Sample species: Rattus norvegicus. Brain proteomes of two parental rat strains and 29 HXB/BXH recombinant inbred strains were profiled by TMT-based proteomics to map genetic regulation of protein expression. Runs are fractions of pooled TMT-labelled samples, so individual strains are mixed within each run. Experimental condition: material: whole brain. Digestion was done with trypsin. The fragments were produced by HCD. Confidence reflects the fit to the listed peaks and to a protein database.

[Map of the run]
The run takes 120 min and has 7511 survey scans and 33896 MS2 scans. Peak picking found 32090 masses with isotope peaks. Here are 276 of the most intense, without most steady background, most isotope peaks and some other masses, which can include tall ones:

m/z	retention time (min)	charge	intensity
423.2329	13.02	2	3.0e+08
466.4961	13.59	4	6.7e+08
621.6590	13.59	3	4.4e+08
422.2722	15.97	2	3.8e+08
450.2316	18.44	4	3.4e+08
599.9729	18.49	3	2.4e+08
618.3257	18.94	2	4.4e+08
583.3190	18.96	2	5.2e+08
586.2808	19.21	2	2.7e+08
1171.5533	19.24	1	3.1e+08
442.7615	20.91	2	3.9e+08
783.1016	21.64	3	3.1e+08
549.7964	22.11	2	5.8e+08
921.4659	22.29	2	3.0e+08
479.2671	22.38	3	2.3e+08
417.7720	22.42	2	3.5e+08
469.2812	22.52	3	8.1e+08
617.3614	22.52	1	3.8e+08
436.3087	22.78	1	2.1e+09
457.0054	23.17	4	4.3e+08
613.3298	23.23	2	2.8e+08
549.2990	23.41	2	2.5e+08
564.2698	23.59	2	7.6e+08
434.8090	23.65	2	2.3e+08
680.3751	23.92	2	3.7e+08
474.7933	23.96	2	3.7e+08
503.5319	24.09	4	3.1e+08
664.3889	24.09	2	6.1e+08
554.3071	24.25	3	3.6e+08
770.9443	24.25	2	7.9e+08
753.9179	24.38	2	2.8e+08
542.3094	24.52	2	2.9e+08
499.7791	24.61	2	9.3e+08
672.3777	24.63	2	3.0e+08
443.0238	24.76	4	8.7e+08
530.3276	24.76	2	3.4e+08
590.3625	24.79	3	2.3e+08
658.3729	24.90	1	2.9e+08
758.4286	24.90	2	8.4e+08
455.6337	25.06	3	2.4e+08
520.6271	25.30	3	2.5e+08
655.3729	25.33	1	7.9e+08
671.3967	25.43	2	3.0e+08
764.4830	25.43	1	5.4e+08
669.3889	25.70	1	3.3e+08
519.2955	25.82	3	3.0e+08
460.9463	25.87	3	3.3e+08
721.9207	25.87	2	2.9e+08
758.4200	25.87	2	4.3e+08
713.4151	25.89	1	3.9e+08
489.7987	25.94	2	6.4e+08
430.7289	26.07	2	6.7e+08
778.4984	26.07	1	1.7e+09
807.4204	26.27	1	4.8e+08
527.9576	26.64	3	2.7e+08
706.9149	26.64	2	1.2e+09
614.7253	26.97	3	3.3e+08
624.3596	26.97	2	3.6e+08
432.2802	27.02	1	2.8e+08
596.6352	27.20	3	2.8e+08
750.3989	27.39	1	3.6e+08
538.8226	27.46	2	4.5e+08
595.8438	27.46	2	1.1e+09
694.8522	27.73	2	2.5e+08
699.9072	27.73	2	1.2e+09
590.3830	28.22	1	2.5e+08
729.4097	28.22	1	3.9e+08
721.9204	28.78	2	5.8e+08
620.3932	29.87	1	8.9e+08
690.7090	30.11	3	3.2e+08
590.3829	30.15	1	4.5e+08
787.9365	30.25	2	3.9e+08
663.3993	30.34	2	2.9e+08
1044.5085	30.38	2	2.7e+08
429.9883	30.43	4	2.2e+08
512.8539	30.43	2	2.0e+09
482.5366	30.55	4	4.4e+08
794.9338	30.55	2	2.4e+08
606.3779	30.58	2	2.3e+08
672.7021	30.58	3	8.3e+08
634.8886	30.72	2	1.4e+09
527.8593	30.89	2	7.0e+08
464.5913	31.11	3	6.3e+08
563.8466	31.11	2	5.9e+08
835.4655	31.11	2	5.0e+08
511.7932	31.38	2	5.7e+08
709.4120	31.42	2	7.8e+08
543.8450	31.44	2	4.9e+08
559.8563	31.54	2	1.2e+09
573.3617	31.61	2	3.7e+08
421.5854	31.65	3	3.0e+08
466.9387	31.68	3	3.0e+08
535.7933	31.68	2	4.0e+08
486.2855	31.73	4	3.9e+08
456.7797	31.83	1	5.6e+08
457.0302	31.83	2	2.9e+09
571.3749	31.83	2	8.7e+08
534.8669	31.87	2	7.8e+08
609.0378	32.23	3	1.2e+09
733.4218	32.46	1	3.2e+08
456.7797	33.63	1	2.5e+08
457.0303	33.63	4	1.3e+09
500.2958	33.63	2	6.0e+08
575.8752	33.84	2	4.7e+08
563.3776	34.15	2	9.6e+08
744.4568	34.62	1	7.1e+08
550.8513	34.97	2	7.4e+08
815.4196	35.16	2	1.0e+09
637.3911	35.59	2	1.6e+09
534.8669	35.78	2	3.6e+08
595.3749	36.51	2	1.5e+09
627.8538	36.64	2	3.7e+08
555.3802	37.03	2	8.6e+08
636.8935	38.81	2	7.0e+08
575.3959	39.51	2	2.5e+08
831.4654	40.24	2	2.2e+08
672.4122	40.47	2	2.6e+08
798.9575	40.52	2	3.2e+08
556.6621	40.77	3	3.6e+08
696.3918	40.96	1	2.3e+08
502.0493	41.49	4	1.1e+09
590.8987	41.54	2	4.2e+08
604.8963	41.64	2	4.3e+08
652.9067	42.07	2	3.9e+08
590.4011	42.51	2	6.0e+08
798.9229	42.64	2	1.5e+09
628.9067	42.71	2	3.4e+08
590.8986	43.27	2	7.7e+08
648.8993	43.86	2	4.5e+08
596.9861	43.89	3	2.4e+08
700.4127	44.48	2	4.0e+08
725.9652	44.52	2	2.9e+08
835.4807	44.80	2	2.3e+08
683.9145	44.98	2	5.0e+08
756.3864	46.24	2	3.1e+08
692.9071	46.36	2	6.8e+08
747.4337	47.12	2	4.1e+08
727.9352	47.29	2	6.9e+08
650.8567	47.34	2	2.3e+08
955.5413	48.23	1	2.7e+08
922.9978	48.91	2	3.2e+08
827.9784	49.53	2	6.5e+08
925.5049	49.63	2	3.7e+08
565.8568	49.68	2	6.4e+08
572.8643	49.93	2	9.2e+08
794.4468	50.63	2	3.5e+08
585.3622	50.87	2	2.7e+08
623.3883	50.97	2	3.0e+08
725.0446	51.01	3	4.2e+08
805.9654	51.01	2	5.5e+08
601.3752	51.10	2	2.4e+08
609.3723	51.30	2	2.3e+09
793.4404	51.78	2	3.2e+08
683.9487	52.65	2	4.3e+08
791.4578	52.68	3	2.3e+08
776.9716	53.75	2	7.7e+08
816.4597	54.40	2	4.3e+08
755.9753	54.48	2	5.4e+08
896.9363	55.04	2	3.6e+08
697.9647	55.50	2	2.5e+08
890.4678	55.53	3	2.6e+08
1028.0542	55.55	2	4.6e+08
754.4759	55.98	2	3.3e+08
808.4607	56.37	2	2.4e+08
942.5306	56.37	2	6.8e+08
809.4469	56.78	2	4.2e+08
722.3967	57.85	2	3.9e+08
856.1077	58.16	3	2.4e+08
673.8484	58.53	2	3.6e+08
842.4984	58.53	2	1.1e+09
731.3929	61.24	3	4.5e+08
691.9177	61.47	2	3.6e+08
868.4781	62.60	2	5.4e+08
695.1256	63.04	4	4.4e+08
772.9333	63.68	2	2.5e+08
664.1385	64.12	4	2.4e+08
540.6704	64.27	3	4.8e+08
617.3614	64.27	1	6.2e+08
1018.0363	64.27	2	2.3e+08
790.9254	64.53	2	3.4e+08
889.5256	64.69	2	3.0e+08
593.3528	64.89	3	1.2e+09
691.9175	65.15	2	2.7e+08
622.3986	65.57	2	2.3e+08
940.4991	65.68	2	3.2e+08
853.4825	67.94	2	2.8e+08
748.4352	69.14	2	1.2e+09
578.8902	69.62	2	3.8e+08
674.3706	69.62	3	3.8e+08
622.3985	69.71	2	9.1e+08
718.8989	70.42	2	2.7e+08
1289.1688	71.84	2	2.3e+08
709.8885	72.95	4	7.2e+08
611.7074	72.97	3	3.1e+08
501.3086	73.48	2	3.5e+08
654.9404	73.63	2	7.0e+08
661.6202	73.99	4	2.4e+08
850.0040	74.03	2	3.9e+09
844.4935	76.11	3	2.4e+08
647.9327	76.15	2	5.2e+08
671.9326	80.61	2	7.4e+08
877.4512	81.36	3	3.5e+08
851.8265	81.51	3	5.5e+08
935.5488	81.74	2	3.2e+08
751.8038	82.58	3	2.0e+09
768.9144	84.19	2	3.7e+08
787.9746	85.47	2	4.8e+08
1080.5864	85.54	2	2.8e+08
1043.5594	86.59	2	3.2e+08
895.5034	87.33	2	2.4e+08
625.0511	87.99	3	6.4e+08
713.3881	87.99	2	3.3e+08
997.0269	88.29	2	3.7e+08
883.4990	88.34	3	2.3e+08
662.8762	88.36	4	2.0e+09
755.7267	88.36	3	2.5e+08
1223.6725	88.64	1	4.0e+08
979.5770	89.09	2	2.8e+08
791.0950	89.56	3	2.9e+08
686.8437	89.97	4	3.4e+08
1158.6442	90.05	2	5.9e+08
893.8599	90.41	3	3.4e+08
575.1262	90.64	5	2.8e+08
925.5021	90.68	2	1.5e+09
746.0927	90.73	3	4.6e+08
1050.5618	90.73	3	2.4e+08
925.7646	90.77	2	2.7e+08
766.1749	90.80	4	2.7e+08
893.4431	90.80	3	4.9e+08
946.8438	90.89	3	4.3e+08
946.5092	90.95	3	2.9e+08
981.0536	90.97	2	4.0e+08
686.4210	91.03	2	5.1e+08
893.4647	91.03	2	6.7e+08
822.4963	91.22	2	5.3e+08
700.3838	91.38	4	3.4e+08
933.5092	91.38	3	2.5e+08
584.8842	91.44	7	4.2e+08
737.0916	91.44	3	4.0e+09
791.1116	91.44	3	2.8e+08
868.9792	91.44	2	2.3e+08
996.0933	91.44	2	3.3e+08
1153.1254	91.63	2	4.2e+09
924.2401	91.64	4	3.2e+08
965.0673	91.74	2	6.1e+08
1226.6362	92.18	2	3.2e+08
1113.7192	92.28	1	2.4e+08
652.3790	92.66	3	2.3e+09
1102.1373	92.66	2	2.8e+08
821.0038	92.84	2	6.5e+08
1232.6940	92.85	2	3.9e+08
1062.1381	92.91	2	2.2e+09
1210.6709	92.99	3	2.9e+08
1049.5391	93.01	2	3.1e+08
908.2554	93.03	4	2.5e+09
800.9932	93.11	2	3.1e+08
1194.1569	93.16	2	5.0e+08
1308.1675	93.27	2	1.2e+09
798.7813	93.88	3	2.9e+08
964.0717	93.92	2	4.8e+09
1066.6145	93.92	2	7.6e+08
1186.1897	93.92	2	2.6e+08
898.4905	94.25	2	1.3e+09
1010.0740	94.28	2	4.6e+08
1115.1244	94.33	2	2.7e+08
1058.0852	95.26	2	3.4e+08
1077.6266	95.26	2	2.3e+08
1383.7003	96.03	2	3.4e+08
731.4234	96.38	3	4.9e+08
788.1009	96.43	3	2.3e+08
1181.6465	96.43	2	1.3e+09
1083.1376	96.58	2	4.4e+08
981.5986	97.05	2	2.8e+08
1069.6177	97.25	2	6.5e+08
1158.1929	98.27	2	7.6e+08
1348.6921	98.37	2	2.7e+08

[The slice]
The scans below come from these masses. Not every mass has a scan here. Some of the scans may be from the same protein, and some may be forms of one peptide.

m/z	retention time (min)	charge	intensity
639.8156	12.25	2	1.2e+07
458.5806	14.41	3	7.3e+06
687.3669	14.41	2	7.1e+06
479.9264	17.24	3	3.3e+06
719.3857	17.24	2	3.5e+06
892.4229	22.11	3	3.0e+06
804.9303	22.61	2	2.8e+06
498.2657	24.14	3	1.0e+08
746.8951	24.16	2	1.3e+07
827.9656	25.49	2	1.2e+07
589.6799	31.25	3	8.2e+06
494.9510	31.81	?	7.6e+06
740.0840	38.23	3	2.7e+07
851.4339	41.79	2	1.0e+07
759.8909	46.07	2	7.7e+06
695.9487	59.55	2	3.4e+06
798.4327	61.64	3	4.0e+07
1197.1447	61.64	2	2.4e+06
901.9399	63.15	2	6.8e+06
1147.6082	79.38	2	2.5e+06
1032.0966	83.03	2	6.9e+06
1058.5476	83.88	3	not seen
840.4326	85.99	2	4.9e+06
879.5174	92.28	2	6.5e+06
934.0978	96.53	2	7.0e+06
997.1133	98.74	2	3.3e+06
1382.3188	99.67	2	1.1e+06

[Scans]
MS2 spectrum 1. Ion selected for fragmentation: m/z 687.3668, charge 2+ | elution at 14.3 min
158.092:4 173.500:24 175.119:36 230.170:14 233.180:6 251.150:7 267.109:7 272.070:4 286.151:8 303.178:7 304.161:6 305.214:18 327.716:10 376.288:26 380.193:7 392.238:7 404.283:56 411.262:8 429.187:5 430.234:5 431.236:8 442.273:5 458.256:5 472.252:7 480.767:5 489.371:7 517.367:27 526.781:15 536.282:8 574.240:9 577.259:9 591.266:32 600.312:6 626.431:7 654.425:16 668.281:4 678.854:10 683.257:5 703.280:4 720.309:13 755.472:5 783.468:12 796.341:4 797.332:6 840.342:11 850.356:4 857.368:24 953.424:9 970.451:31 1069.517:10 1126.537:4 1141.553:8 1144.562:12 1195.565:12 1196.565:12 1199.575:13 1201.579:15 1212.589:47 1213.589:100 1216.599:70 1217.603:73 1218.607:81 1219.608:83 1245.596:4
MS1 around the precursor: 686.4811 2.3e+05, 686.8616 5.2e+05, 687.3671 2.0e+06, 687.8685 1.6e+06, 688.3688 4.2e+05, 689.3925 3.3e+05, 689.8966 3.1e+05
Candidates, best first:
1. [+304.2071]-VIHEC[+57.0215]QQR, 99%
Source protein: Cullin 2 (Cul2, D4A0H4)
Assignments: 175.119 = y1, 303.178 = y2, 431.236 = y3, 591.266 = y4, 720.309 = y5, 857.368 = y6, 429.187 = y6++, 970.451 = y7, 404.283 = b1, 517.367 = b2, 654.425 = b3, 783.468 = b4, 392.238 = b4++, 472.252 = b5++, 536.282 = b6++, 600.312 = b7++, 158.092 = y1-NH3, 286.151 = y2-NH3, 574.240 = y4-NH3, 703.280 = y5-NH3, 840.342 = y6-NH3, 953.424 = y7-NH3, 376.288 = a1, 489.371 = a2, 626.431 = a3, 755.472 = a4, 678.854 = precursor-NH3++, 380.193 = internal IHE, 305.214 = whole tag

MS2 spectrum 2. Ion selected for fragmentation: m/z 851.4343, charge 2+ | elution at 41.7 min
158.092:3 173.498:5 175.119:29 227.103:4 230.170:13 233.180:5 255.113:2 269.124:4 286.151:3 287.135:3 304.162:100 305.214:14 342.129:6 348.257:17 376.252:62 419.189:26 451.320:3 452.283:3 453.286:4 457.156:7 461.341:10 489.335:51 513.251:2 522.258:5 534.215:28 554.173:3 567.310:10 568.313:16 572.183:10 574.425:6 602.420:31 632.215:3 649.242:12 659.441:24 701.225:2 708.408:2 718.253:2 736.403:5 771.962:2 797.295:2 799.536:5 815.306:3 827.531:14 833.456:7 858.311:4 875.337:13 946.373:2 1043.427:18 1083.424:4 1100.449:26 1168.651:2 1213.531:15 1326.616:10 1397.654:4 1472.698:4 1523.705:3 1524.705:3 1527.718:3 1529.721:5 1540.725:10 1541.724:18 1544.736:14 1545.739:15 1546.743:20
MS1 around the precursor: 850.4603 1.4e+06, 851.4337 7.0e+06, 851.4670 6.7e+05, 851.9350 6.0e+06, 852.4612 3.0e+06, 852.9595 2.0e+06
Candidates, best first:
1. [+304.2071]-ALLGPAPEDDDER, 99%
Source protein: KIF-binding protein (Kifbp, Q4G074)
Assignments: 175.119 = y1, 304.162 = y2, 419.189 = y3, 534.215 = y4, 649.242 = y5, 875.337 = y7, 946.373 = y8, 1043.427 = y9, 1100.449 = y10, 1213.531 = y11, 1326.616 = y12, 376.252 = b1, 489.335 = b2, 602.420 = b3, 659.441 = b4, 827.531 = b6, 1168.651 = b9, 158.092 = y1-NH3, 286.151 = y2-H2O, 287.135 = y2-NH3, 632.215 = y5-NH3, 858.311 = y7-NH3, 1083.424 = y10-NH3, 348.257 = a1, 461.341 = a2, 574.425 = a3, 799.536 = a6, 227.103 = internal PE, 342.129 = internal PED, 457.156 = internal PEDD, 572.183 = internal PEDDD, 701.225 = internal PEDDDE, 305.214 = whole tag

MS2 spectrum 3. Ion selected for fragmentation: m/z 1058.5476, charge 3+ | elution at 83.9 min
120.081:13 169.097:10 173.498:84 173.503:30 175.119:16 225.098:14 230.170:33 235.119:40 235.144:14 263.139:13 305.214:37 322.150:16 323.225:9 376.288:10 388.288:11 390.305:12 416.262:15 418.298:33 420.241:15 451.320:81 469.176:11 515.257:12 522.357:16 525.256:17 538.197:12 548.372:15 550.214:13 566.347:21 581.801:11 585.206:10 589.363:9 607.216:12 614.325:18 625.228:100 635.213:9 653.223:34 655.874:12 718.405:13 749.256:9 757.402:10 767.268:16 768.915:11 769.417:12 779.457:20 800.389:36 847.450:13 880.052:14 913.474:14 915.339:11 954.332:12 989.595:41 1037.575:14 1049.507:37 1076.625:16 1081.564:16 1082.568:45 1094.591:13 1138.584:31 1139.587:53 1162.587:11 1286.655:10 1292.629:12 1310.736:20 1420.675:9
Candidates, best first:
1. [+304.2071]-IGNEESDLEEAC[+57.0215]VLPHSPINVDK[+304.2071], 99%
Source protein: E3 ubiquitin-protein ligase HERC2 (Herc2, A0A0G2JUC9)
Assignments: 451.320 = y1, 566.347 = y2, 779.457 = y4, 989.595 = y6, 1076.625 = y7, 1310.736 = y9, 655.874 = y9++, 418.298 = b1, 589.363 = b3, 718.405 = b4, 847.450 = b5, 1049.507 = b7, 1162.587 = b8, 1420.675 = b10, 390.305 = a1, 322.150 = internal PHS, 305.214 = whole tag

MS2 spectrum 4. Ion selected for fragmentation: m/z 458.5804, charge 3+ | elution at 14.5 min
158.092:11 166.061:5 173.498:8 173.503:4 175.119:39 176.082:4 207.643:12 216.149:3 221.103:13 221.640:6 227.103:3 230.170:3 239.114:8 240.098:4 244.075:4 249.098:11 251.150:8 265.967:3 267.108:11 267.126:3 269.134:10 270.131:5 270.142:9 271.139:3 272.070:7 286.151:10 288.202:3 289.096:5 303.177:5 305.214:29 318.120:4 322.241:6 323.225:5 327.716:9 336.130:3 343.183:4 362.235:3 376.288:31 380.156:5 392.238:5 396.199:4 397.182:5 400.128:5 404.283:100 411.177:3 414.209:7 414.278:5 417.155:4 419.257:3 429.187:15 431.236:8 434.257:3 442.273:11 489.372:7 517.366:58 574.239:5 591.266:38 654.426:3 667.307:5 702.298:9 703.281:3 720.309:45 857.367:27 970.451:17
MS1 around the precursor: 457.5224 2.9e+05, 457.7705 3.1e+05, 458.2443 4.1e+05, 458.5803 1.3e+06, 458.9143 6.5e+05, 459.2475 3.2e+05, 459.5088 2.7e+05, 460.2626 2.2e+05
The same neutral mass as scan 1, in a different charge state and at about the same time. Recurring here: that scan's y1, y2, y3, y4, y5, y6, y6++ and y7.
Candidates, best first:
1. [+304.2071]-VIHEC[+57.0215]QQR, 99%
Source protein: Cullin 2 (Cul2, D4A0H4)
Assignments: 175.119 = y1, 303.177 = y2, 431.236 = y3, 591.266 = y4, 720.309 = y5, 857.367 = y6, 429.187 = y6++, 970.451 = y7, 404.283 = b1, 517.366 = b2, 654.426 = b3, 327.716 = b3++, 392.238 = b4++, 158.092 = y1-NH3, 286.151 = y2-NH3, 414.209 = y3-NH3, 574.239 = y4-NH3, 702.298 = y5-H2O, 703.281 = y5-NH3, 376.288 = a1, 489.372 = a2, 239.114 = internal HE-CO, 249.098 = internal HE-H2O, 251.150 = internal IH, 267.108 = internal HE, 289.096 = internal C[+57.0215]Q, 417.155 = internal C[+57.0215]QQ, 305.214 = whole tag

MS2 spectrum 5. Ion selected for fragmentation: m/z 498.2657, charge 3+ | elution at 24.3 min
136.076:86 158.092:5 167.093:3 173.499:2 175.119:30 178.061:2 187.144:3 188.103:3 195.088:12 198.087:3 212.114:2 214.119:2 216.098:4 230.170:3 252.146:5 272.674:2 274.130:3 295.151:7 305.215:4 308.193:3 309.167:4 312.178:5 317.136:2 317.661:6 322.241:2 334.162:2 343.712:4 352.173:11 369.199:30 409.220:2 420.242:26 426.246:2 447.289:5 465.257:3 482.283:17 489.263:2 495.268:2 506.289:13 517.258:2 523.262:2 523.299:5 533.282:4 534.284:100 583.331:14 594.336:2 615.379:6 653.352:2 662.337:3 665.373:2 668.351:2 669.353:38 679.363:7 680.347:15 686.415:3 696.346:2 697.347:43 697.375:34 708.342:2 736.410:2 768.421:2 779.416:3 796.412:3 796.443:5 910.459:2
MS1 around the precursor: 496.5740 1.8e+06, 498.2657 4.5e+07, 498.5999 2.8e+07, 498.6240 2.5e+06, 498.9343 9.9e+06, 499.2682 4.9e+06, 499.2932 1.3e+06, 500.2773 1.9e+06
Candidates, best first:
1. [+304.2071]-DNYVNTIGHR, 99%
Source protein: Enoyl-CoA delta isomerase 1, mitochondrial (Eci1, P23965)
Assignments: 175.119 = y1, 312.178 = y2, 369.199 = y3, 482.283 = y4, 583.331 = y5, 697.375 = y6, 796.443 = y7, 420.242 = b1, 534.284 = b2, 697.347 = b3, 796.412 = b4, 910.459 = b5, 158.092 = y1-NH3, 295.151 = y2-NH3, 352.173 = y3-NH3, 465.257 = y4-NH3, 679.363 = y6-H2O, 680.347 = y6-NH3, 779.416 = y7-NH3, 517.258 = b2-NH3, 506.289 = a2, 669.353 = a3, 768.421 = a4, 167.093 = internal GH-CO, 188.103 = internal NT-CO, 195.088 = internal GH, 198.087 = internal NT-H2O, 214.119 = internal VN, 216.098 = internal NT, 409.220 = internal TIGH, 136.076 = imm Y, 305.215 = whole tag

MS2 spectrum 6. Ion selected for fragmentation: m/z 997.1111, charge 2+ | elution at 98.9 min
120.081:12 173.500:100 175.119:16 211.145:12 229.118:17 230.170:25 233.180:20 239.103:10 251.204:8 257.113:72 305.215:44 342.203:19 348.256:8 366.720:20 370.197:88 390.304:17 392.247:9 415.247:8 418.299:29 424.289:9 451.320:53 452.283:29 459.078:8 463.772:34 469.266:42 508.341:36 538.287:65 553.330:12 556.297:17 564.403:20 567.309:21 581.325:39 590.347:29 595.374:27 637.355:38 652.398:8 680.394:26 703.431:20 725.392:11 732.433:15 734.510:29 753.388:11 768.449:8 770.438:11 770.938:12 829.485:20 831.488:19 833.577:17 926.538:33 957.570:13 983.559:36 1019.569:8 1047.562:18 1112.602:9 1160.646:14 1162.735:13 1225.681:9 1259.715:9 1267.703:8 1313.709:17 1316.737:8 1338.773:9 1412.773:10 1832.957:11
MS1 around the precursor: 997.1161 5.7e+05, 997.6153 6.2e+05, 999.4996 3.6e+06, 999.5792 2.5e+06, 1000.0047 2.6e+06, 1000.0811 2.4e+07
Candidates, best first:
1. [+304.2071]-IGDLQSEIVGLLK[+304.2071], 99%
Source protein: Collagen alpha-3(VI) chain (Col6a3, A0A8I6AHL9)
Assignments: 451.320 = y1, 564.403 = y2, 734.510 = y4, 833.577 = y5, 1162.735 = y8, 418.299 = b1, 590.347 = b3, 703.431 = b4, 831.488 = b5, 1047.562 = b7, 1160.646 = b8, 1259.715 = b9, 1316.737 = b10, 390.304 = a1, 1019.569 = a7, 342.203 = internal EIV, 305.215 = whole tag

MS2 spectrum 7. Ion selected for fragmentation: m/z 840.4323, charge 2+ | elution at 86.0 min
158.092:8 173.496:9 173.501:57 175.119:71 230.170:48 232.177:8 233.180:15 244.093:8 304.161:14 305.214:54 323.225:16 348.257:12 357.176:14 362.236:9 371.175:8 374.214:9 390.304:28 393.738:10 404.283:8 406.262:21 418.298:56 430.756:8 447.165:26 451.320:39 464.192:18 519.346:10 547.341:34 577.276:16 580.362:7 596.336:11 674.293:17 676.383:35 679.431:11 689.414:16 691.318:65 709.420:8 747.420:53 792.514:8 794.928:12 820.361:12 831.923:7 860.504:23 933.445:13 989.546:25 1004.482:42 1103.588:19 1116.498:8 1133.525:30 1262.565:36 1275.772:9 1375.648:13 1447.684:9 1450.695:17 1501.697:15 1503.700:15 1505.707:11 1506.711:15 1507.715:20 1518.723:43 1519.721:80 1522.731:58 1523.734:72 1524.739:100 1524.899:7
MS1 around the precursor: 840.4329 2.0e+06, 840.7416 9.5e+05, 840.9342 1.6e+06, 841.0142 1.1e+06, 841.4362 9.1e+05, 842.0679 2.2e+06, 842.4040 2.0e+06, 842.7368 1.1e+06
Candidates, best first:
1. [+304.2071]-LEEALENLC[+57.0215]ER, 99%
Source protein: Canopy 4 homolog (Zebrafish) (Cnpy4, B1WC84)
Assignments: 175.119 = y1, 304.161 = y2, 464.192 = y3, 577.276 = y4, 691.318 = y5, 820.361 = y6, 933.445 = y7, 1004.482 = y8, 1133.525 = y9, 1262.565 = y10, 418.298 = b1, 547.341 = b2, 676.383 = b3, 747.420 = b4, 860.504 = b5, 989.546 = b6, 1103.588 = b7, 158.092 = y1-NH3, 447.165 = y3-NH3, 674.293 = y5-NH3, 1116.498 = y9-NH3, 390.304 = a1, 519.346 = a2, 831.923 = precursor-NH3++, 244.093 = internal EN, 357.176 = internal LEN, 305.214 = whole tag

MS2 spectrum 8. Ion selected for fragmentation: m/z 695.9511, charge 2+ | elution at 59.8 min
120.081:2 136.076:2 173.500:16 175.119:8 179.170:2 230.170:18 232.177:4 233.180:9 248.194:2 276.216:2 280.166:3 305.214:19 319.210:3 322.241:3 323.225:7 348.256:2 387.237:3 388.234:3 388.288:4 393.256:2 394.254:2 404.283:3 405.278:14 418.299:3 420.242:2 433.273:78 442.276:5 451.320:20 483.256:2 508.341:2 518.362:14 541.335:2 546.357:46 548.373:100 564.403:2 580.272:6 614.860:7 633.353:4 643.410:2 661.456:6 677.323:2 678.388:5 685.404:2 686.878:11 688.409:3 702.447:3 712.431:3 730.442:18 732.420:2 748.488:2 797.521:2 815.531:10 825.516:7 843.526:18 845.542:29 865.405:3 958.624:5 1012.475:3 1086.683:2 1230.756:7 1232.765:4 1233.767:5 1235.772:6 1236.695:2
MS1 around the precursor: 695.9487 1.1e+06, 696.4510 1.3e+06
Candidates, best first:
1. [+304.2071]-QLPSIPK[+304.2071], 98%
Source protein: AKT-interacting protein (Aktip, Q5FVH4)
Assignments: 451.320 = y1, 548.373 = y2, 661.456 = y3, 748.488 = y4, 845.542 = y5, 958.624 = y6, 433.273 = b1, 546.357 = b2, 643.410 = b3, 730.442 = b4, 843.526 = b5, 712.431 = b4-H2O, 825.516 = b5-H2O, 405.278 = a1, 518.362 = a2, 702.447 = a4, 815.531 = a5, 305.214 = whole tag

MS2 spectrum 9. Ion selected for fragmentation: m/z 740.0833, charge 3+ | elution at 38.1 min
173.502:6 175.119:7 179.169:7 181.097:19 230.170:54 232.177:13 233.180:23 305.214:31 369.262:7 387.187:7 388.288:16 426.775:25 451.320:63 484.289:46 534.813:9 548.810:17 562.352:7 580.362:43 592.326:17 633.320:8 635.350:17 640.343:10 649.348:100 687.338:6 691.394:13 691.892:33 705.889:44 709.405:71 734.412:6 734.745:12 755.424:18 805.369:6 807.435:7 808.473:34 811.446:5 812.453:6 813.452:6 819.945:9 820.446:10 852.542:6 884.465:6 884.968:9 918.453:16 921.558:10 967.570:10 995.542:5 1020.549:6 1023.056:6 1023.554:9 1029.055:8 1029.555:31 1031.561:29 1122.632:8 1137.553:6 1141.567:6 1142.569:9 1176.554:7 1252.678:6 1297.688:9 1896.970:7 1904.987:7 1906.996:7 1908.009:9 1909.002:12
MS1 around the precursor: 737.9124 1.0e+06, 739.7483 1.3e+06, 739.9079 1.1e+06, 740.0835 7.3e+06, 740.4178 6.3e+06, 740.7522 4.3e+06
Candidates, best first:
1. [+304.2071]-K[+304.2071]DDESNLVEEK[+304.2071], 99%
Source protein: Kinesin light chain 1 (Klc1, P37285)
Assignments: 451.320 = y1, 580.362 = y2, 709.405 = y3, 808.473 = y4, 921.558 = y5, 1122.632 = y7, 369.262 = b1++, 852.542 = b2, 426.775 = b2++, 967.570 = b3, 484.289 = b3++, 548.810 = b4++, 592.326 = b5++, 1297.688 = b6, 649.348 = b6++, 705.889 = b7++, 755.424 = b8++, 819.945 = b9++, 884.465 = b10++, 562.352 = y2-H2O, 691.394 = y3-H2O, 640.343 = b6-H2O++, 734.412 = precursor-NH3+++, 305.214 = whole tag, 734.745 = precursor-NH3+++ M+1, 820.446 = b9++ M+1, 884.968 = b10++ M+1

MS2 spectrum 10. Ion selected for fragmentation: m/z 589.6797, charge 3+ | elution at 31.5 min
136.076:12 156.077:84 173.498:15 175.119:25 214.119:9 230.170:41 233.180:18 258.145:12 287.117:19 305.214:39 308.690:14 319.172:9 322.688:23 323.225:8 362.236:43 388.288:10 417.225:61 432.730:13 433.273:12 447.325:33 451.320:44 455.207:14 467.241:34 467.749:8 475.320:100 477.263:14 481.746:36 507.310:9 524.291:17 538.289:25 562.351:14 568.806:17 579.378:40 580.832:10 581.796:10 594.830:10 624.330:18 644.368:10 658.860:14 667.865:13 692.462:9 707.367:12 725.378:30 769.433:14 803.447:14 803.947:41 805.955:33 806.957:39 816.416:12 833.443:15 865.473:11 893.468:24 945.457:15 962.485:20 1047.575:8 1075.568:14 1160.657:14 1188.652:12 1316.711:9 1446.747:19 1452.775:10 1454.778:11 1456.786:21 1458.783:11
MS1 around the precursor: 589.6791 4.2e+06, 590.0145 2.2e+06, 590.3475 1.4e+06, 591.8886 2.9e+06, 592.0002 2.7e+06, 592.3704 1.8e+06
Candidates, best first:
1. [+304.2071]-QREDELIQK[+304.2071], 99%
Source protein: bMERB domain-containing protein 1 (Bmerb1, Q5FVJ5)
Assignments: 451.320 = y1, 579.378 = y2, 692.462 = y3, 433.273 = b1, 833.443 = b4, 417.225 = b4++, 962.485 = b5, 481.746 = b5++, 1075.568 = b6, 538.289 = b6++, 1188.652 = b7, 594.830 = b7++, 1316.711 = b8, 658.860 = b8++, 562.351 = y2-NH3, 1160.657 = y7-H2O, 580.832 = y7-H2O++, 816.416 = b4-NH3, 945.457 = b5-NH3, 1047.575 = a6, 305.214 = whole tag

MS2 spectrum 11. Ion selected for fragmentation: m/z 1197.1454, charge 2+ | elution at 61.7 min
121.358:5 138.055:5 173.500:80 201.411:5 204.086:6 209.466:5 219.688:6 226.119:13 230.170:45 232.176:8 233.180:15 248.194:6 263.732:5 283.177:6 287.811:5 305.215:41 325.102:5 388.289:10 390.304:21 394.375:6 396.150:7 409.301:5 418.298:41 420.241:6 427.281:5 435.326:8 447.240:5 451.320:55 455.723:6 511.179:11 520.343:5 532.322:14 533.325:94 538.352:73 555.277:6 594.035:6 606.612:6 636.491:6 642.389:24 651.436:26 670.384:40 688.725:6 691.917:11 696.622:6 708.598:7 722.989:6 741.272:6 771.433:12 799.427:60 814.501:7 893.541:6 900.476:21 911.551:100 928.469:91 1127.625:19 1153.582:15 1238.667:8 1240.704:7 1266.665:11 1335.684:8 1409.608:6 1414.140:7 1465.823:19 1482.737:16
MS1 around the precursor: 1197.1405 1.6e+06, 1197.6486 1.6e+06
Candidates, best first:
1. [+304.2071]-LDHEEPQLSEPYLSK[+304.2071], 99%
Source protein: Ganglioside-induced differentiation-associated protein 1-like 1 (Gdap1l1, B4F774)
Assignments: 451.320 = y1, 538.352 = y2, 651.436 = y3, 814.501 = y4, 911.551 = y5, 1127.625 = y7, 1240.704 = y8, 1465.823 = y10, 418.298 = b1, 533.325 = b2, 670.384 = b3, 799.427 = b4, 928.469 = b5, 1153.582 = b7, 1266.665 = b8, 1482.737 = b10, 520.343 = y2-H2O, 893.541 = y5-H2O, 1335.684 = b9-H2O, 390.304 = a1, 642.389 = a3, 771.433 = a4, 900.476 = a5, 1238.667 = a8, 226.119 = internal PQ, 396.150 = internal HEE, 511.179 = internal DHEE, 555.277 = internal PQLSE, 305.215 = whole tag

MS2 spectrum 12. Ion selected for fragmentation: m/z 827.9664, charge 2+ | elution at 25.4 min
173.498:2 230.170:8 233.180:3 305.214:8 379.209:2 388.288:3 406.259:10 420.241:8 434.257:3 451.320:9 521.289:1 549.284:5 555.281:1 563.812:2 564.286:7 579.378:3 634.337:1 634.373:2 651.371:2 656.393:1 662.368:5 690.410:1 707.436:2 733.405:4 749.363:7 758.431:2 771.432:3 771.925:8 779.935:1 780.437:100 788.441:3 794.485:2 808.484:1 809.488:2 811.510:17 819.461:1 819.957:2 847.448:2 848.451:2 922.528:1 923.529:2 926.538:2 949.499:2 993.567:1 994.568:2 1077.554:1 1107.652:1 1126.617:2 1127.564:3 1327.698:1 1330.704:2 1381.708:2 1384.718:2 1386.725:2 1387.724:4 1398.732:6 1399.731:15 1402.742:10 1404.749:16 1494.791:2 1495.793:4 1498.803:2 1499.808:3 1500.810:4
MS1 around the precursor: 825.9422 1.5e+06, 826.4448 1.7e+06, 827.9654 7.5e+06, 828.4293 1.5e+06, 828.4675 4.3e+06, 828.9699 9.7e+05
Candidates, best first:
1. [+304.2071]-DELANTQQK[+304.2071], 90%
Source protein: Kinesin light chain 1 (Klc1, P37285)
Assignments: 451.320 = y1, 579.378 = y2, 707.436 = y3, 808.484 = y4, 922.528 = y5, 993.567 = y6, 420.241 = b1, 549.284 = b2, 662.368 = b3, 733.405 = b4, 847.448 = b5, 690.410 = y3-NH3, 521.289 = a2, 634.373 = a3, 819.461 = precursor-NH3++, 305.214 = whole tag, 819.957 = precursor-NH3++ M+1, 994.568 = y6 M+1

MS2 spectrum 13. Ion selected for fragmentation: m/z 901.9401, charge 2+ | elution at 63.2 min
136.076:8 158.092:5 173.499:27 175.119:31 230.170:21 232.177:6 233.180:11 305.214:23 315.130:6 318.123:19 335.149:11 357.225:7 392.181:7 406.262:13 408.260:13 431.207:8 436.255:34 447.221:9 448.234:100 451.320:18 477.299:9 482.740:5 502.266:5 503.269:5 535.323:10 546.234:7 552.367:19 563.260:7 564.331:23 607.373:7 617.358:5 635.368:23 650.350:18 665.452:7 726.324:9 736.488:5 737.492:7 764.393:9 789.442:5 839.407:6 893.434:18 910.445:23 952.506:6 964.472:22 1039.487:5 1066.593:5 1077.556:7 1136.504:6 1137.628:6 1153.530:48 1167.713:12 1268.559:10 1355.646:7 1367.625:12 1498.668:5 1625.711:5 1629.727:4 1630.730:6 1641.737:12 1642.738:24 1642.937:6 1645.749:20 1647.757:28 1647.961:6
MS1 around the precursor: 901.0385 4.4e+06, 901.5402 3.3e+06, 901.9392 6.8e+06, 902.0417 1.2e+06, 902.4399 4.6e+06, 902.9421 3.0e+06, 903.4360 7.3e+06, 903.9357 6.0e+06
Candidates, best first:
1. [+304.2071]-MVDNEAIYDIC[+57.0215]R, 99%
Source protein: Tubulin alpha-1A chain (Tuba1a, P68370) (or a close relative)
Assignments: 175.119 = y1, 335.149 = y2, 448.234 = y3, 563.260 = y4, 726.324 = y5, 839.407 = y6, 910.445 = y7, 1039.487 = y8, 1153.530 = y9, 1268.559 = y10, 1367.625 = y11, 436.255 = b1, 535.323 = b2, 650.350 = b3, 764.393 = b4, 893.434 = b5, 964.472 = b6, 1077.556 = b7, 1355.646 = b9, 158.092 = y1-NH3, 318.123 = y2-NH3, 431.207 = y3-NH3, 546.234 = y4-NH3, 1136.504 = y9-NH3, 408.260 = a1, 315.130 = internal NEA, 392.181 = internal IYD, 136.076 = imm Y, 305.214 = whole tag

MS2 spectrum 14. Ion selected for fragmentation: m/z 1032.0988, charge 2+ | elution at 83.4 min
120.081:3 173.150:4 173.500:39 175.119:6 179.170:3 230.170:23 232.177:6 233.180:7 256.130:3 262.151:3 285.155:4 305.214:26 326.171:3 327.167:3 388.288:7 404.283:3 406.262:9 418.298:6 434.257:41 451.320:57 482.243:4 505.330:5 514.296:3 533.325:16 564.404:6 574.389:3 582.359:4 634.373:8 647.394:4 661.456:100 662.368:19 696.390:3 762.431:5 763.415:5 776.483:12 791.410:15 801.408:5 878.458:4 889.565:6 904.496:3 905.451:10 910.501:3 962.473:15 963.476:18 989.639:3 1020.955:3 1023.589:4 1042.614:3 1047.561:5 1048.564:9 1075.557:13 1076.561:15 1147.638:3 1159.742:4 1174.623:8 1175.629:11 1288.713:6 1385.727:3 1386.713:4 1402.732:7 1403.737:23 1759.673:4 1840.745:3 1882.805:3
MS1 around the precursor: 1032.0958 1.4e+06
Candidates, best first:
1. [+304.2071]-EVEENGIVLDPLK[+304.2071], 99%
Source protein: Ceramide transfer protein (Cert1, D4ACN6)
Assignments: 451.320 = y1, 564.404 = y2, 661.456 = y3, 776.483 = y4, 889.565 = y5, 434.257 = b1, 533.325 = b2, 662.368 = b3, 791.410 = b4, 905.451 = b5, 962.473 = b6, 1075.557 = b7, 1174.623 = b8, 1402.732 = b10, 406.262 = a1, 505.330 = a2, 634.373 = a3, 763.415 = a4, 1047.561 = a7, 1023.589 = precursor-NH3++, 285.155 = internal NGI, 326.171 = internal LDP, 305.214 = whole tag, 963.476 = b6 M+1, 1076.561 = b7 M+1, 1175.629 = b8 M+1

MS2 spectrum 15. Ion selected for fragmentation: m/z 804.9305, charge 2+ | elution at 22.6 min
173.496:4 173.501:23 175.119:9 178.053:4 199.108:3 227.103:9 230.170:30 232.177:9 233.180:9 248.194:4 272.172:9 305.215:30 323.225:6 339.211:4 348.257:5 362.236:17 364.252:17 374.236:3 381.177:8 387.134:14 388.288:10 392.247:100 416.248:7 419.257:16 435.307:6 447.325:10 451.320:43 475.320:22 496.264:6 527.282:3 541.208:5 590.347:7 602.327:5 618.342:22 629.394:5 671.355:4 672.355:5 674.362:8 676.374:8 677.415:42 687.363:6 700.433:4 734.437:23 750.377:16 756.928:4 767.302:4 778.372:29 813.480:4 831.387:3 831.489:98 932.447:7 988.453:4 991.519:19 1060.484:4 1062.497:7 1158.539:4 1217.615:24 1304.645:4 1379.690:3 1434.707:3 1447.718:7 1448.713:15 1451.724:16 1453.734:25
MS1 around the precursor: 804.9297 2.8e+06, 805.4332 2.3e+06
Candidates, best first:
1. [+304.2071]-SPEC[+57.0215]PGPEK[+304.2071], 99%
Source protein: Fetuin-B (Fetub, Q9QX79)
Assignments: 451.320 = y1, 677.415 = y3, 734.437 = y4, 831.489 = y5, 416.248 = y5++, 991.519 = y6, 496.264 = y6++, 1217.615 = y8, 392.247 = b1, 618.342 = b3, 778.372 = b4, 932.447 = b6, 1158.539 = b8, 813.480 = y5-H2O, 364.252 = a1, 590.347 = a3, 750.377 = a4, 199.108 = internal PE-CO, 227.103 = internal PE, 381.177 = internal PGPE, 387.134 = internal PEC[+57.0215], 541.208 = internal PEC[+57.0215]PG, 305.215 = whole tag

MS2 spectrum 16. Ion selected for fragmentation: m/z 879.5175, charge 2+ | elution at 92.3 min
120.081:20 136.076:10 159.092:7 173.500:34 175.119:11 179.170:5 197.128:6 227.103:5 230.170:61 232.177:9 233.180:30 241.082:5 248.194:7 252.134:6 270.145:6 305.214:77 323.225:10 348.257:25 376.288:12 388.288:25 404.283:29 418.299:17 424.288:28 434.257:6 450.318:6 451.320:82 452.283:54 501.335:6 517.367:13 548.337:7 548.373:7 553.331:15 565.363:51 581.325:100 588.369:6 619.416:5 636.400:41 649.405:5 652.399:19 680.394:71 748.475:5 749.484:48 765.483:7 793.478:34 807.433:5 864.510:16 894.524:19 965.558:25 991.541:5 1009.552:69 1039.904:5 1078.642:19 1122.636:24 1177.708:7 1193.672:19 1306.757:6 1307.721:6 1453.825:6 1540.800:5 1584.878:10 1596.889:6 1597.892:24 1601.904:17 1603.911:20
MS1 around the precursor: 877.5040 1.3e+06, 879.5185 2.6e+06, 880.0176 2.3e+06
Candidates, best first:
1. [+304.2071]-FEVLTDLANK[+304.2071], 99%
Source protein: Protein phosphatase 1L (Ppm1l, A6J5N2)
Assignments: 451.320 = y1, 565.363 = y2, 636.400 = y3, 749.484 = y4, 864.510 = y5, 965.558 = y6, 1078.642 = y7, 1177.708 = y8, 1306.757 = y9, 452.283 = b1, 581.325 = b2, 680.394 = b3, 793.478 = b4, 894.524 = b5, 1009.552 = b6, 1122.636 = b7, 1193.672 = b8, 1307.721 = b9, 548.337 = y2-NH3, 991.541 = b6-H2O, 424.288 = a1, 553.331 = a2, 652.399 = a3, 765.483 = a4, 120.081 = imm F, 305.214 = whole tag

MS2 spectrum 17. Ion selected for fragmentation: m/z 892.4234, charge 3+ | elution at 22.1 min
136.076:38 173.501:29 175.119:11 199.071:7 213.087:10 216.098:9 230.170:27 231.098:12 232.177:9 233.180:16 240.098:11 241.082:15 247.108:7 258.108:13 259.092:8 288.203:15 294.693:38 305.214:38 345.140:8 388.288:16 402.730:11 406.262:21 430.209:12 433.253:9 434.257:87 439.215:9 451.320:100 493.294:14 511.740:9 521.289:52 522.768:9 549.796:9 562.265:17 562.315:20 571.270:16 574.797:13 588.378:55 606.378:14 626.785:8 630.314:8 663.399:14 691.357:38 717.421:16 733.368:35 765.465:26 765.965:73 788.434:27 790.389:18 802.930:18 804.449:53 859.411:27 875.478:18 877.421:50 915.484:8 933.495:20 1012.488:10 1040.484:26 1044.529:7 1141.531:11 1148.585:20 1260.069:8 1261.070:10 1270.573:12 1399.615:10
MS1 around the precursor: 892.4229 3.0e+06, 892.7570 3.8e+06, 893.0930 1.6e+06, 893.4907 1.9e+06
Candidates, best first:
1. [+304.2071]-ESPDGSYTEEQSQESEHK[+304.2071], 99%
Source protein: Formin-binding protein 1 (Fnbp1, Q8R511)
Assignments: 451.320 = y1, 588.378 = y2, 294.693 = y2++, 717.421 = y3, 804.449 = y4, 402.730 = y4++, 933.495 = y5, 1148.585 = y7, 574.797 = y7++, 434.257 = b1, 521.289 = b2, 733.368 = b4, 790.389 = b5, 877.421 = b6, 1040.484 = b7, 1141.531 = b8, 1270.573 = b9, 1399.615 = b10, 915.484 = y5-H2O, 1044.529 = y6-NH3, 522.768 = y6-NH3++, 630.314 = y8-NH3++, 859.411 = b6-H2O, 406.262 = a1, 493.294 = a2, 1012.488 = a7, 213.087 = internal PD, 216.098 = internal QS, 231.098 = internal TE, 240.098 = internal EQ-H2O, 241.082 = internal EE-H2O, 258.108 = internal EQ, 259.092 = internal EE, 345.140 = internal EQS, 136.076 = imm Y, 305.214 = whole tag

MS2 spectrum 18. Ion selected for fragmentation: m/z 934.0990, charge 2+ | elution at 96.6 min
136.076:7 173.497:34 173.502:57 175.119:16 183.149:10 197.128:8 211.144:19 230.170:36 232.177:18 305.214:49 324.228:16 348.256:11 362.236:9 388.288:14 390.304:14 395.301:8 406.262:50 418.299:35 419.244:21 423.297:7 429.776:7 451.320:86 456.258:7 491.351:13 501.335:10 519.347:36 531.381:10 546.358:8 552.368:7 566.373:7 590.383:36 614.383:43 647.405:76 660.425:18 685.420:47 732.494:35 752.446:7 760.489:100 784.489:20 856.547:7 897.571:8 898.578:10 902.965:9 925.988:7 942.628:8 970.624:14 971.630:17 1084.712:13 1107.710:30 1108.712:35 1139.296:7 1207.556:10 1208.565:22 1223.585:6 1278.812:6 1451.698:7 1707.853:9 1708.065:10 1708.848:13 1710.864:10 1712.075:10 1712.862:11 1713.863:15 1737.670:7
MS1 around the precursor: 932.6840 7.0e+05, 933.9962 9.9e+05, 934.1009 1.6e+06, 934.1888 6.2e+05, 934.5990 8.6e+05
Candidates, best first:
1. [+304.2071]-TLAGLPLLVAYK[+304.2071], 99%
Source protein: Eukaryotic translation initiation factor 5B (Eif5b, B2GUV7)
Assignments: 451.320 = y1, 614.383 = y2, 685.420 = y3, 784.489 = y4, 897.571 = y5, 1107.710 = y7, 406.262 = b1, 519.347 = b2, 590.383 = b3, 647.405 = b4, 760.489 = b5, 970.624 = b7, 501.335 = b2-H2O, 491.351 = a2, 732.494 = a5, 942.628 = a7, 183.149 = internal LP-CO, 211.144 = internal LP, 324.228 = internal LPL, 423.297 = internal PLLV, 136.076 = imm Y, 305.214 = whole tag, 971.630 = b7 M+1, 1108.712 = y7 M+1
Probably co-isolated: [+304.2071]-LLEPVVC[+57.0215]MSDMLR [z=2] - 175.119 = y1, 419.244 = y3, 531.381 = b2, 660.425 = b3, 856.547 = b5, 1207.556 = y10

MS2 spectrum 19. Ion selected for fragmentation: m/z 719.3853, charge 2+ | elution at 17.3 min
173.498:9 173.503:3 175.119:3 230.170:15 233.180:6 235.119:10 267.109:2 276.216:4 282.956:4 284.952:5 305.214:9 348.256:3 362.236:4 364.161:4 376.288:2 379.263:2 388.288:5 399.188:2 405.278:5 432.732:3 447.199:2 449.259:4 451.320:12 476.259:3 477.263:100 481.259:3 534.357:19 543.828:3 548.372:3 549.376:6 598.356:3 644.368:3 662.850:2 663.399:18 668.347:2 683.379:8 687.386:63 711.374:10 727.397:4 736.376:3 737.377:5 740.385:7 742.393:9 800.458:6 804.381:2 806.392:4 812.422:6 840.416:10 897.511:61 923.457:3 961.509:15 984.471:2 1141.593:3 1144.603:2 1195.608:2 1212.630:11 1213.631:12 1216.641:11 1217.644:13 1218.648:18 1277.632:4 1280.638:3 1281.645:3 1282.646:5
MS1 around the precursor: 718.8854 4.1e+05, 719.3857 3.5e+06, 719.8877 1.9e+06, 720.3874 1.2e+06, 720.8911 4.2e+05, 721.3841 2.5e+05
Candidates, best first:
1. [+304.2071]-GDPHEM[+15.9949]K[+304.2071], 99%
Source protein: NADH dehydrogenase [ubiquinone] 1 alpha subcomplex subunit 10, mitochondrial (Ndufa10, Q561S0)
Assignments: 451.320 = y1, 598.356 = y2, 727.397 = y3, 432.732 = y4++, 961.509 = y5, 481.259 = y5++, 362.236 = b1, 477.263 = b2, 711.374 = b4, 840.416 = b5, 534.357 = y2-CH4SO, 663.399 = y3-CH4SO, 800.458 = y4-CH4SO, 897.511 = y5-CH4SO, 449.259 = y5-CH4SO++, 923.457 = b6-CH4SO, 683.379 = a4, 812.422 = a5, 687.386 = precursor-CH4SO++, 364.161 = internal PHE, 305.214 = whole tag

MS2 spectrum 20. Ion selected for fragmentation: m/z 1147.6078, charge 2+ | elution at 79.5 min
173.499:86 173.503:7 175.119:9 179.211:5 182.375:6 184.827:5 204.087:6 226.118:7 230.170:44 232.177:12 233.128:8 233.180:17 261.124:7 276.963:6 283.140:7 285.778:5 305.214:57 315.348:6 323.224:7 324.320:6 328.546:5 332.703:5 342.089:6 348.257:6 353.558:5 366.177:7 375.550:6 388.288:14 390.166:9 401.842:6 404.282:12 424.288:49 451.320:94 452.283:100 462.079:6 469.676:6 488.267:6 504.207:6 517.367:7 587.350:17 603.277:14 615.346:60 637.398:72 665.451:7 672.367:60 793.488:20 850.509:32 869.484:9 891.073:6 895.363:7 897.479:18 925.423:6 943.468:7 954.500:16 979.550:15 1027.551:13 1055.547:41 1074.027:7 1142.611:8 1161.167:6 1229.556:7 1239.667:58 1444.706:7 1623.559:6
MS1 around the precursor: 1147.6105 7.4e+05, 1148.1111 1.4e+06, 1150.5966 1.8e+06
Candidates, best first:
1. [+304.2071]-FYGPQGTPYEGGVWK[+304.2071], 99%
Source protein: Ubiquitin-conjugating enzyme E2 H (Ube2h, M0R4P9)
Assignments: 451.320 = y1, 637.398 = y2, 793.488 = y4, 850.509 = y5, 979.550 = y6, 1142.611 = y7, 1239.667 = y8, 452.283 = b1, 615.346 = b2, 672.367 = b3, 897.479 = b5, 954.500 = b6, 1055.547 = b7, 1444.706 = b10, 424.288 = a1, 587.350 = a2, 869.484 = a5, 1027.551 = a7, 226.118 = internal PQ, 233.128 = internal PY-CO, 261.124 = internal PY, 283.140 = internal GPQ, 390.166 = internal PYE, 504.207 = internal PYEGG, 603.277 = internal PYEGGV, 305.214 = whole tag

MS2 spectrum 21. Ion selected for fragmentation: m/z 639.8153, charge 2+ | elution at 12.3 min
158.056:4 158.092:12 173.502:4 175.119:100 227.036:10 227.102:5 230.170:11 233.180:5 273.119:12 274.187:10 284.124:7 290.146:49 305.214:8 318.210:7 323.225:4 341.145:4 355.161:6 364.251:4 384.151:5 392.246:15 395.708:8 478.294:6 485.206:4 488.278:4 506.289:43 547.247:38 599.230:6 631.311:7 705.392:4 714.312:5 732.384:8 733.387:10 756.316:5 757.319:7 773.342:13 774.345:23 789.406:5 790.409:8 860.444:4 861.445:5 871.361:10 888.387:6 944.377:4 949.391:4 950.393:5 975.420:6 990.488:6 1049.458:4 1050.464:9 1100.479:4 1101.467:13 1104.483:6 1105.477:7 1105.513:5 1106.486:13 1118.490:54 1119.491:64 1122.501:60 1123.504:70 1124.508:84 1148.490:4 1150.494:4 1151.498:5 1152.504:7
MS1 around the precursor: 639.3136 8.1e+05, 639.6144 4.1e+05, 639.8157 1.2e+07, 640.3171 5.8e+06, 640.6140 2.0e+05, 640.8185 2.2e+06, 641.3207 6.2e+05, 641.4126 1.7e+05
Candidates, best first:
1. [+304.2071]-SNPEGAEDR, 99%
Source protein: BRISC and BRCA1-A complex member 1 (Babam1, Q5XIJ6)
Assignments: 175.119 = y1, 290.146 = y2, 547.247 = y5, 773.342 = y7, 392.246 = b1, 506.289 = b2, 732.384 = b4, 789.406 = b5, 860.444 = b6, 158.092 = y1-NH3, 273.119 = y2-NH3, 756.316 = y7-NH3, 488.278 = b2-H2O, 364.251 = a1, 478.294 = a2, 284.124 = internal PEG, 341.145 = internal NPE, 355.161 = internal PEGA, 599.230 = internal PEGAED, 305.214 = whole tag

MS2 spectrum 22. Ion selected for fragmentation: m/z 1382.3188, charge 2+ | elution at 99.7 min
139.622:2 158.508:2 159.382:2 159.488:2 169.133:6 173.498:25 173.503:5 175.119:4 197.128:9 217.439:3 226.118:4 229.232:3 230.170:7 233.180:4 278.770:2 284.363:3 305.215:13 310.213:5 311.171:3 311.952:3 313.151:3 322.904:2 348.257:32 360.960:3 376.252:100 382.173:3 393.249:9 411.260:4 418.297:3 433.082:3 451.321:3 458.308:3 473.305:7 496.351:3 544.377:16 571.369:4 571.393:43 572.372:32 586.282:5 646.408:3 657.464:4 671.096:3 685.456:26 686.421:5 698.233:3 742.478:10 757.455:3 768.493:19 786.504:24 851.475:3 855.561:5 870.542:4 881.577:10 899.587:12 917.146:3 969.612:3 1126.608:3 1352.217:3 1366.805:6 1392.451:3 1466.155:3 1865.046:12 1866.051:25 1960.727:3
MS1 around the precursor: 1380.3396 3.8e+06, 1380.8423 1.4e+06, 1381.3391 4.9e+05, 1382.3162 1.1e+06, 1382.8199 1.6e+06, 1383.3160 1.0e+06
Candidates, best first:
1. [+304.2071]-APVITIPQSSVSPNVVIADLGLIR, 99%
Source protein: Vacuolar protein sorting 13 homolog C (Vps13c, A0A8I5ZMR7)
Assignments: 175.119 = y1, 458.308 = y4, 571.393 = y5, 686.421 = y6, 757.455 = y7, 870.542 = y8, 969.612 = y9, 1366.805 = y13, 1865.046 = y18, 376.252 = b1, 473.305 = b2, 572.372 = b3, 685.456 = b4, 786.504 = b5, 899.587 = b6, 768.493 = b5-H2O, 881.577 = b6-H2O, 348.257 = a1, 544.377 = a3, 657.464 = a4, 169.133 = internal PV-CO, 197.128 = internal PV, 226.118 = internal PQ, 310.213 = internal PVI, 311.171 = internal PNV, 313.151 = internal PQS, 411.260 = internal PVIT, 586.282 = internal PQSSVS, 305.215 = whole tag, 1866.051 = y18 M+1

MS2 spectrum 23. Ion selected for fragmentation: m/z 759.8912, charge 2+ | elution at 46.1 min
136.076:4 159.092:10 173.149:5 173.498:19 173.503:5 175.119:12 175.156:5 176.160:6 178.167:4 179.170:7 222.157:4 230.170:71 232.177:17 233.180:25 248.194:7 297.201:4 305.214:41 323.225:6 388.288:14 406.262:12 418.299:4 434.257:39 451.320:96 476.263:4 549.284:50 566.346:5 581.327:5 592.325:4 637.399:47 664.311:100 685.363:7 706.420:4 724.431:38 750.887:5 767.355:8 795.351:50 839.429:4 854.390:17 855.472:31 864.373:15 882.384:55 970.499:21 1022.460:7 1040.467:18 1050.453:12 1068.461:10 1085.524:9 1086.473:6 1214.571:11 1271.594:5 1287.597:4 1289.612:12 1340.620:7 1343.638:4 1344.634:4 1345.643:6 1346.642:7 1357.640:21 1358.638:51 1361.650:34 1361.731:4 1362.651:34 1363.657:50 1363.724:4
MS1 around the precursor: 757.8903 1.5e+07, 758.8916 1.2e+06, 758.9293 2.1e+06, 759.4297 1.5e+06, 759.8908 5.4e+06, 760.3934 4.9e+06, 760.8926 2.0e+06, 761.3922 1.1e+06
Candidates, best first:
1. [+304.2071]-EDDMSWK[+304.2071], 99%
Source protein: BRISC and BRCA1-A complex member 1 (Babam1, Q5XIJ6)
Assignments: 451.320 = y1, 637.399 = y2, 724.431 = y3, 855.472 = y4, 970.499 = y5, 1085.524 = y6, 434.257 = b1, 549.284 = b2, 664.311 = b3, 795.351 = b4, 882.384 = b5, 1068.461 = b6, 706.420 = y3-H2O, 864.373 = b5-H2O, 1050.453 = b6-H2O, 406.262 = a1, 767.355 = a4, 854.390 = a5, 1040.467 = a6, 750.887 = precursor-H2O++, 159.092 = imm W, 305.214 = whole tag

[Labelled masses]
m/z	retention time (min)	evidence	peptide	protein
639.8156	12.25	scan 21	[+304.2071]-SNPEGAEDR	Babam1
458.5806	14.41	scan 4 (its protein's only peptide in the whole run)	[+304.2071]-VIHEC[+57.0215]QQR	Cul2 (rests on one peptide)
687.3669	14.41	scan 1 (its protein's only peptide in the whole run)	[+304.2071]-VIHEC[+57.0215]QQR	Cul2 (rests on one peptide)
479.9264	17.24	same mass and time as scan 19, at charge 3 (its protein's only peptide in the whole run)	[+304.2071]-GDPHEM[+15.9949]K[+304.2071]	Ndufa10 (rests on one peptide)
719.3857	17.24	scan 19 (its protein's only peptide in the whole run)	[+304.2071]-GDPHEM[+15.9949]K[+304.2071]	Ndufa10 (rests on one peptide)
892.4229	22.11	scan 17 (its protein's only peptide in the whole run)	[+304.2071]-ESPDGSYTEEQSQESEHK[+304.2071]	Fnbp1 (rests on one peptide)
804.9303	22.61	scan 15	[+304.2071]-SPEC[+57.0215]PGPEK[+304.2071]	Fetub
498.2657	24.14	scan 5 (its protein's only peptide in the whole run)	[+304.2071]-DNYVNTIGHR	Eci1 (rests on one peptide)
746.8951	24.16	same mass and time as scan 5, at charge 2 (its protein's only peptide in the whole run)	[+304.2071]-DNYVNTIGHR	Eci1 (rests on one peptide)
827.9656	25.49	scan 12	[+304.2071]-DELANTQQK[+304.2071]	Klc1
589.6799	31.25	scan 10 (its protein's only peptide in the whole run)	[+304.2071]-QREDELIQK[+304.2071]	Bmerb1 (rests on one peptide)
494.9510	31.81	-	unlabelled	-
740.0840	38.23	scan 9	[+304.2071]-K[+304.2071]DDESNLVEEK[+304.2071]	Klc1
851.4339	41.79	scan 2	[+304.2071]-ALLGPAPEDDDER	Kifbp
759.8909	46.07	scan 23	[+304.2071]-EDDMSWK[+304.2071]	Babam1
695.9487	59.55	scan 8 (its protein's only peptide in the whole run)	[+304.2071]-QLPSIPK[+304.2071]	Aktip (rests on one peptide)
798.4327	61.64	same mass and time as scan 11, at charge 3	[+304.2071]-LDHEEPQLSEPYLSK[+304.2071]	Gdap1l1
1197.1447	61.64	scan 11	[+304.2071]-LDHEEPQLSEPYLSK[+304.2071]	Gdap1l1
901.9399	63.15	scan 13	[+304.2071]-MVDNEAIYDIC[+57.0215]R	Tuba1a (or a close relative)
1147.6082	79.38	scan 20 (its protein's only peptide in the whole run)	[+304.2071]-FYGPQGTPYEGGVWK[+304.2071]	Ube2h (rests on one peptide)
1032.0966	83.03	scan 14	[+304.2071]-EVEENGIVLDPLK[+304.2071]	Cert1
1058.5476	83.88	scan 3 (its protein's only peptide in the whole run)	[+304.2071]-IGNEESDLEEAC[+57.0215]VLPHSPINVDK[+304.2071]	Herc2 (rests on one peptide)
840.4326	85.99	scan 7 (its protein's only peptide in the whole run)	[+304.2071]-LEEALENLC[+57.0215]ER	Cnpy4 (rests on one peptide)
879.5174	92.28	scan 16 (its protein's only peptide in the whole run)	[+304.2071]-FEVLTDLANK[+304.2071]	Ppm1l (rests on one peptide)
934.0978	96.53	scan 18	[+304.2071]-TLAGLPLLVAYK[+304.2071]	Eif5b
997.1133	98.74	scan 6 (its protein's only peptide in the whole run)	[+304.2071]-IGDLQSEIVGLLK[+304.2071]	Col6a3 (rests on one peptide)
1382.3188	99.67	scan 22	[+304.2071]-APVITIPQSSVSPNVVIADLGLIR	Vps13c

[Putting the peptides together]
- Scans 9 and 12: 2 peptides of Kinesin light chain 1 (Klc1, P37285). These scans cover residues 58-68 and 122-130 of its 560 residues.
- Scans 21 and 23: 2 peptides of BRISC and BRCA1-A complex member 1 (Babam1, Q5XIJ6). These scans cover residues 34-42 and 261-267 of its 334 residues.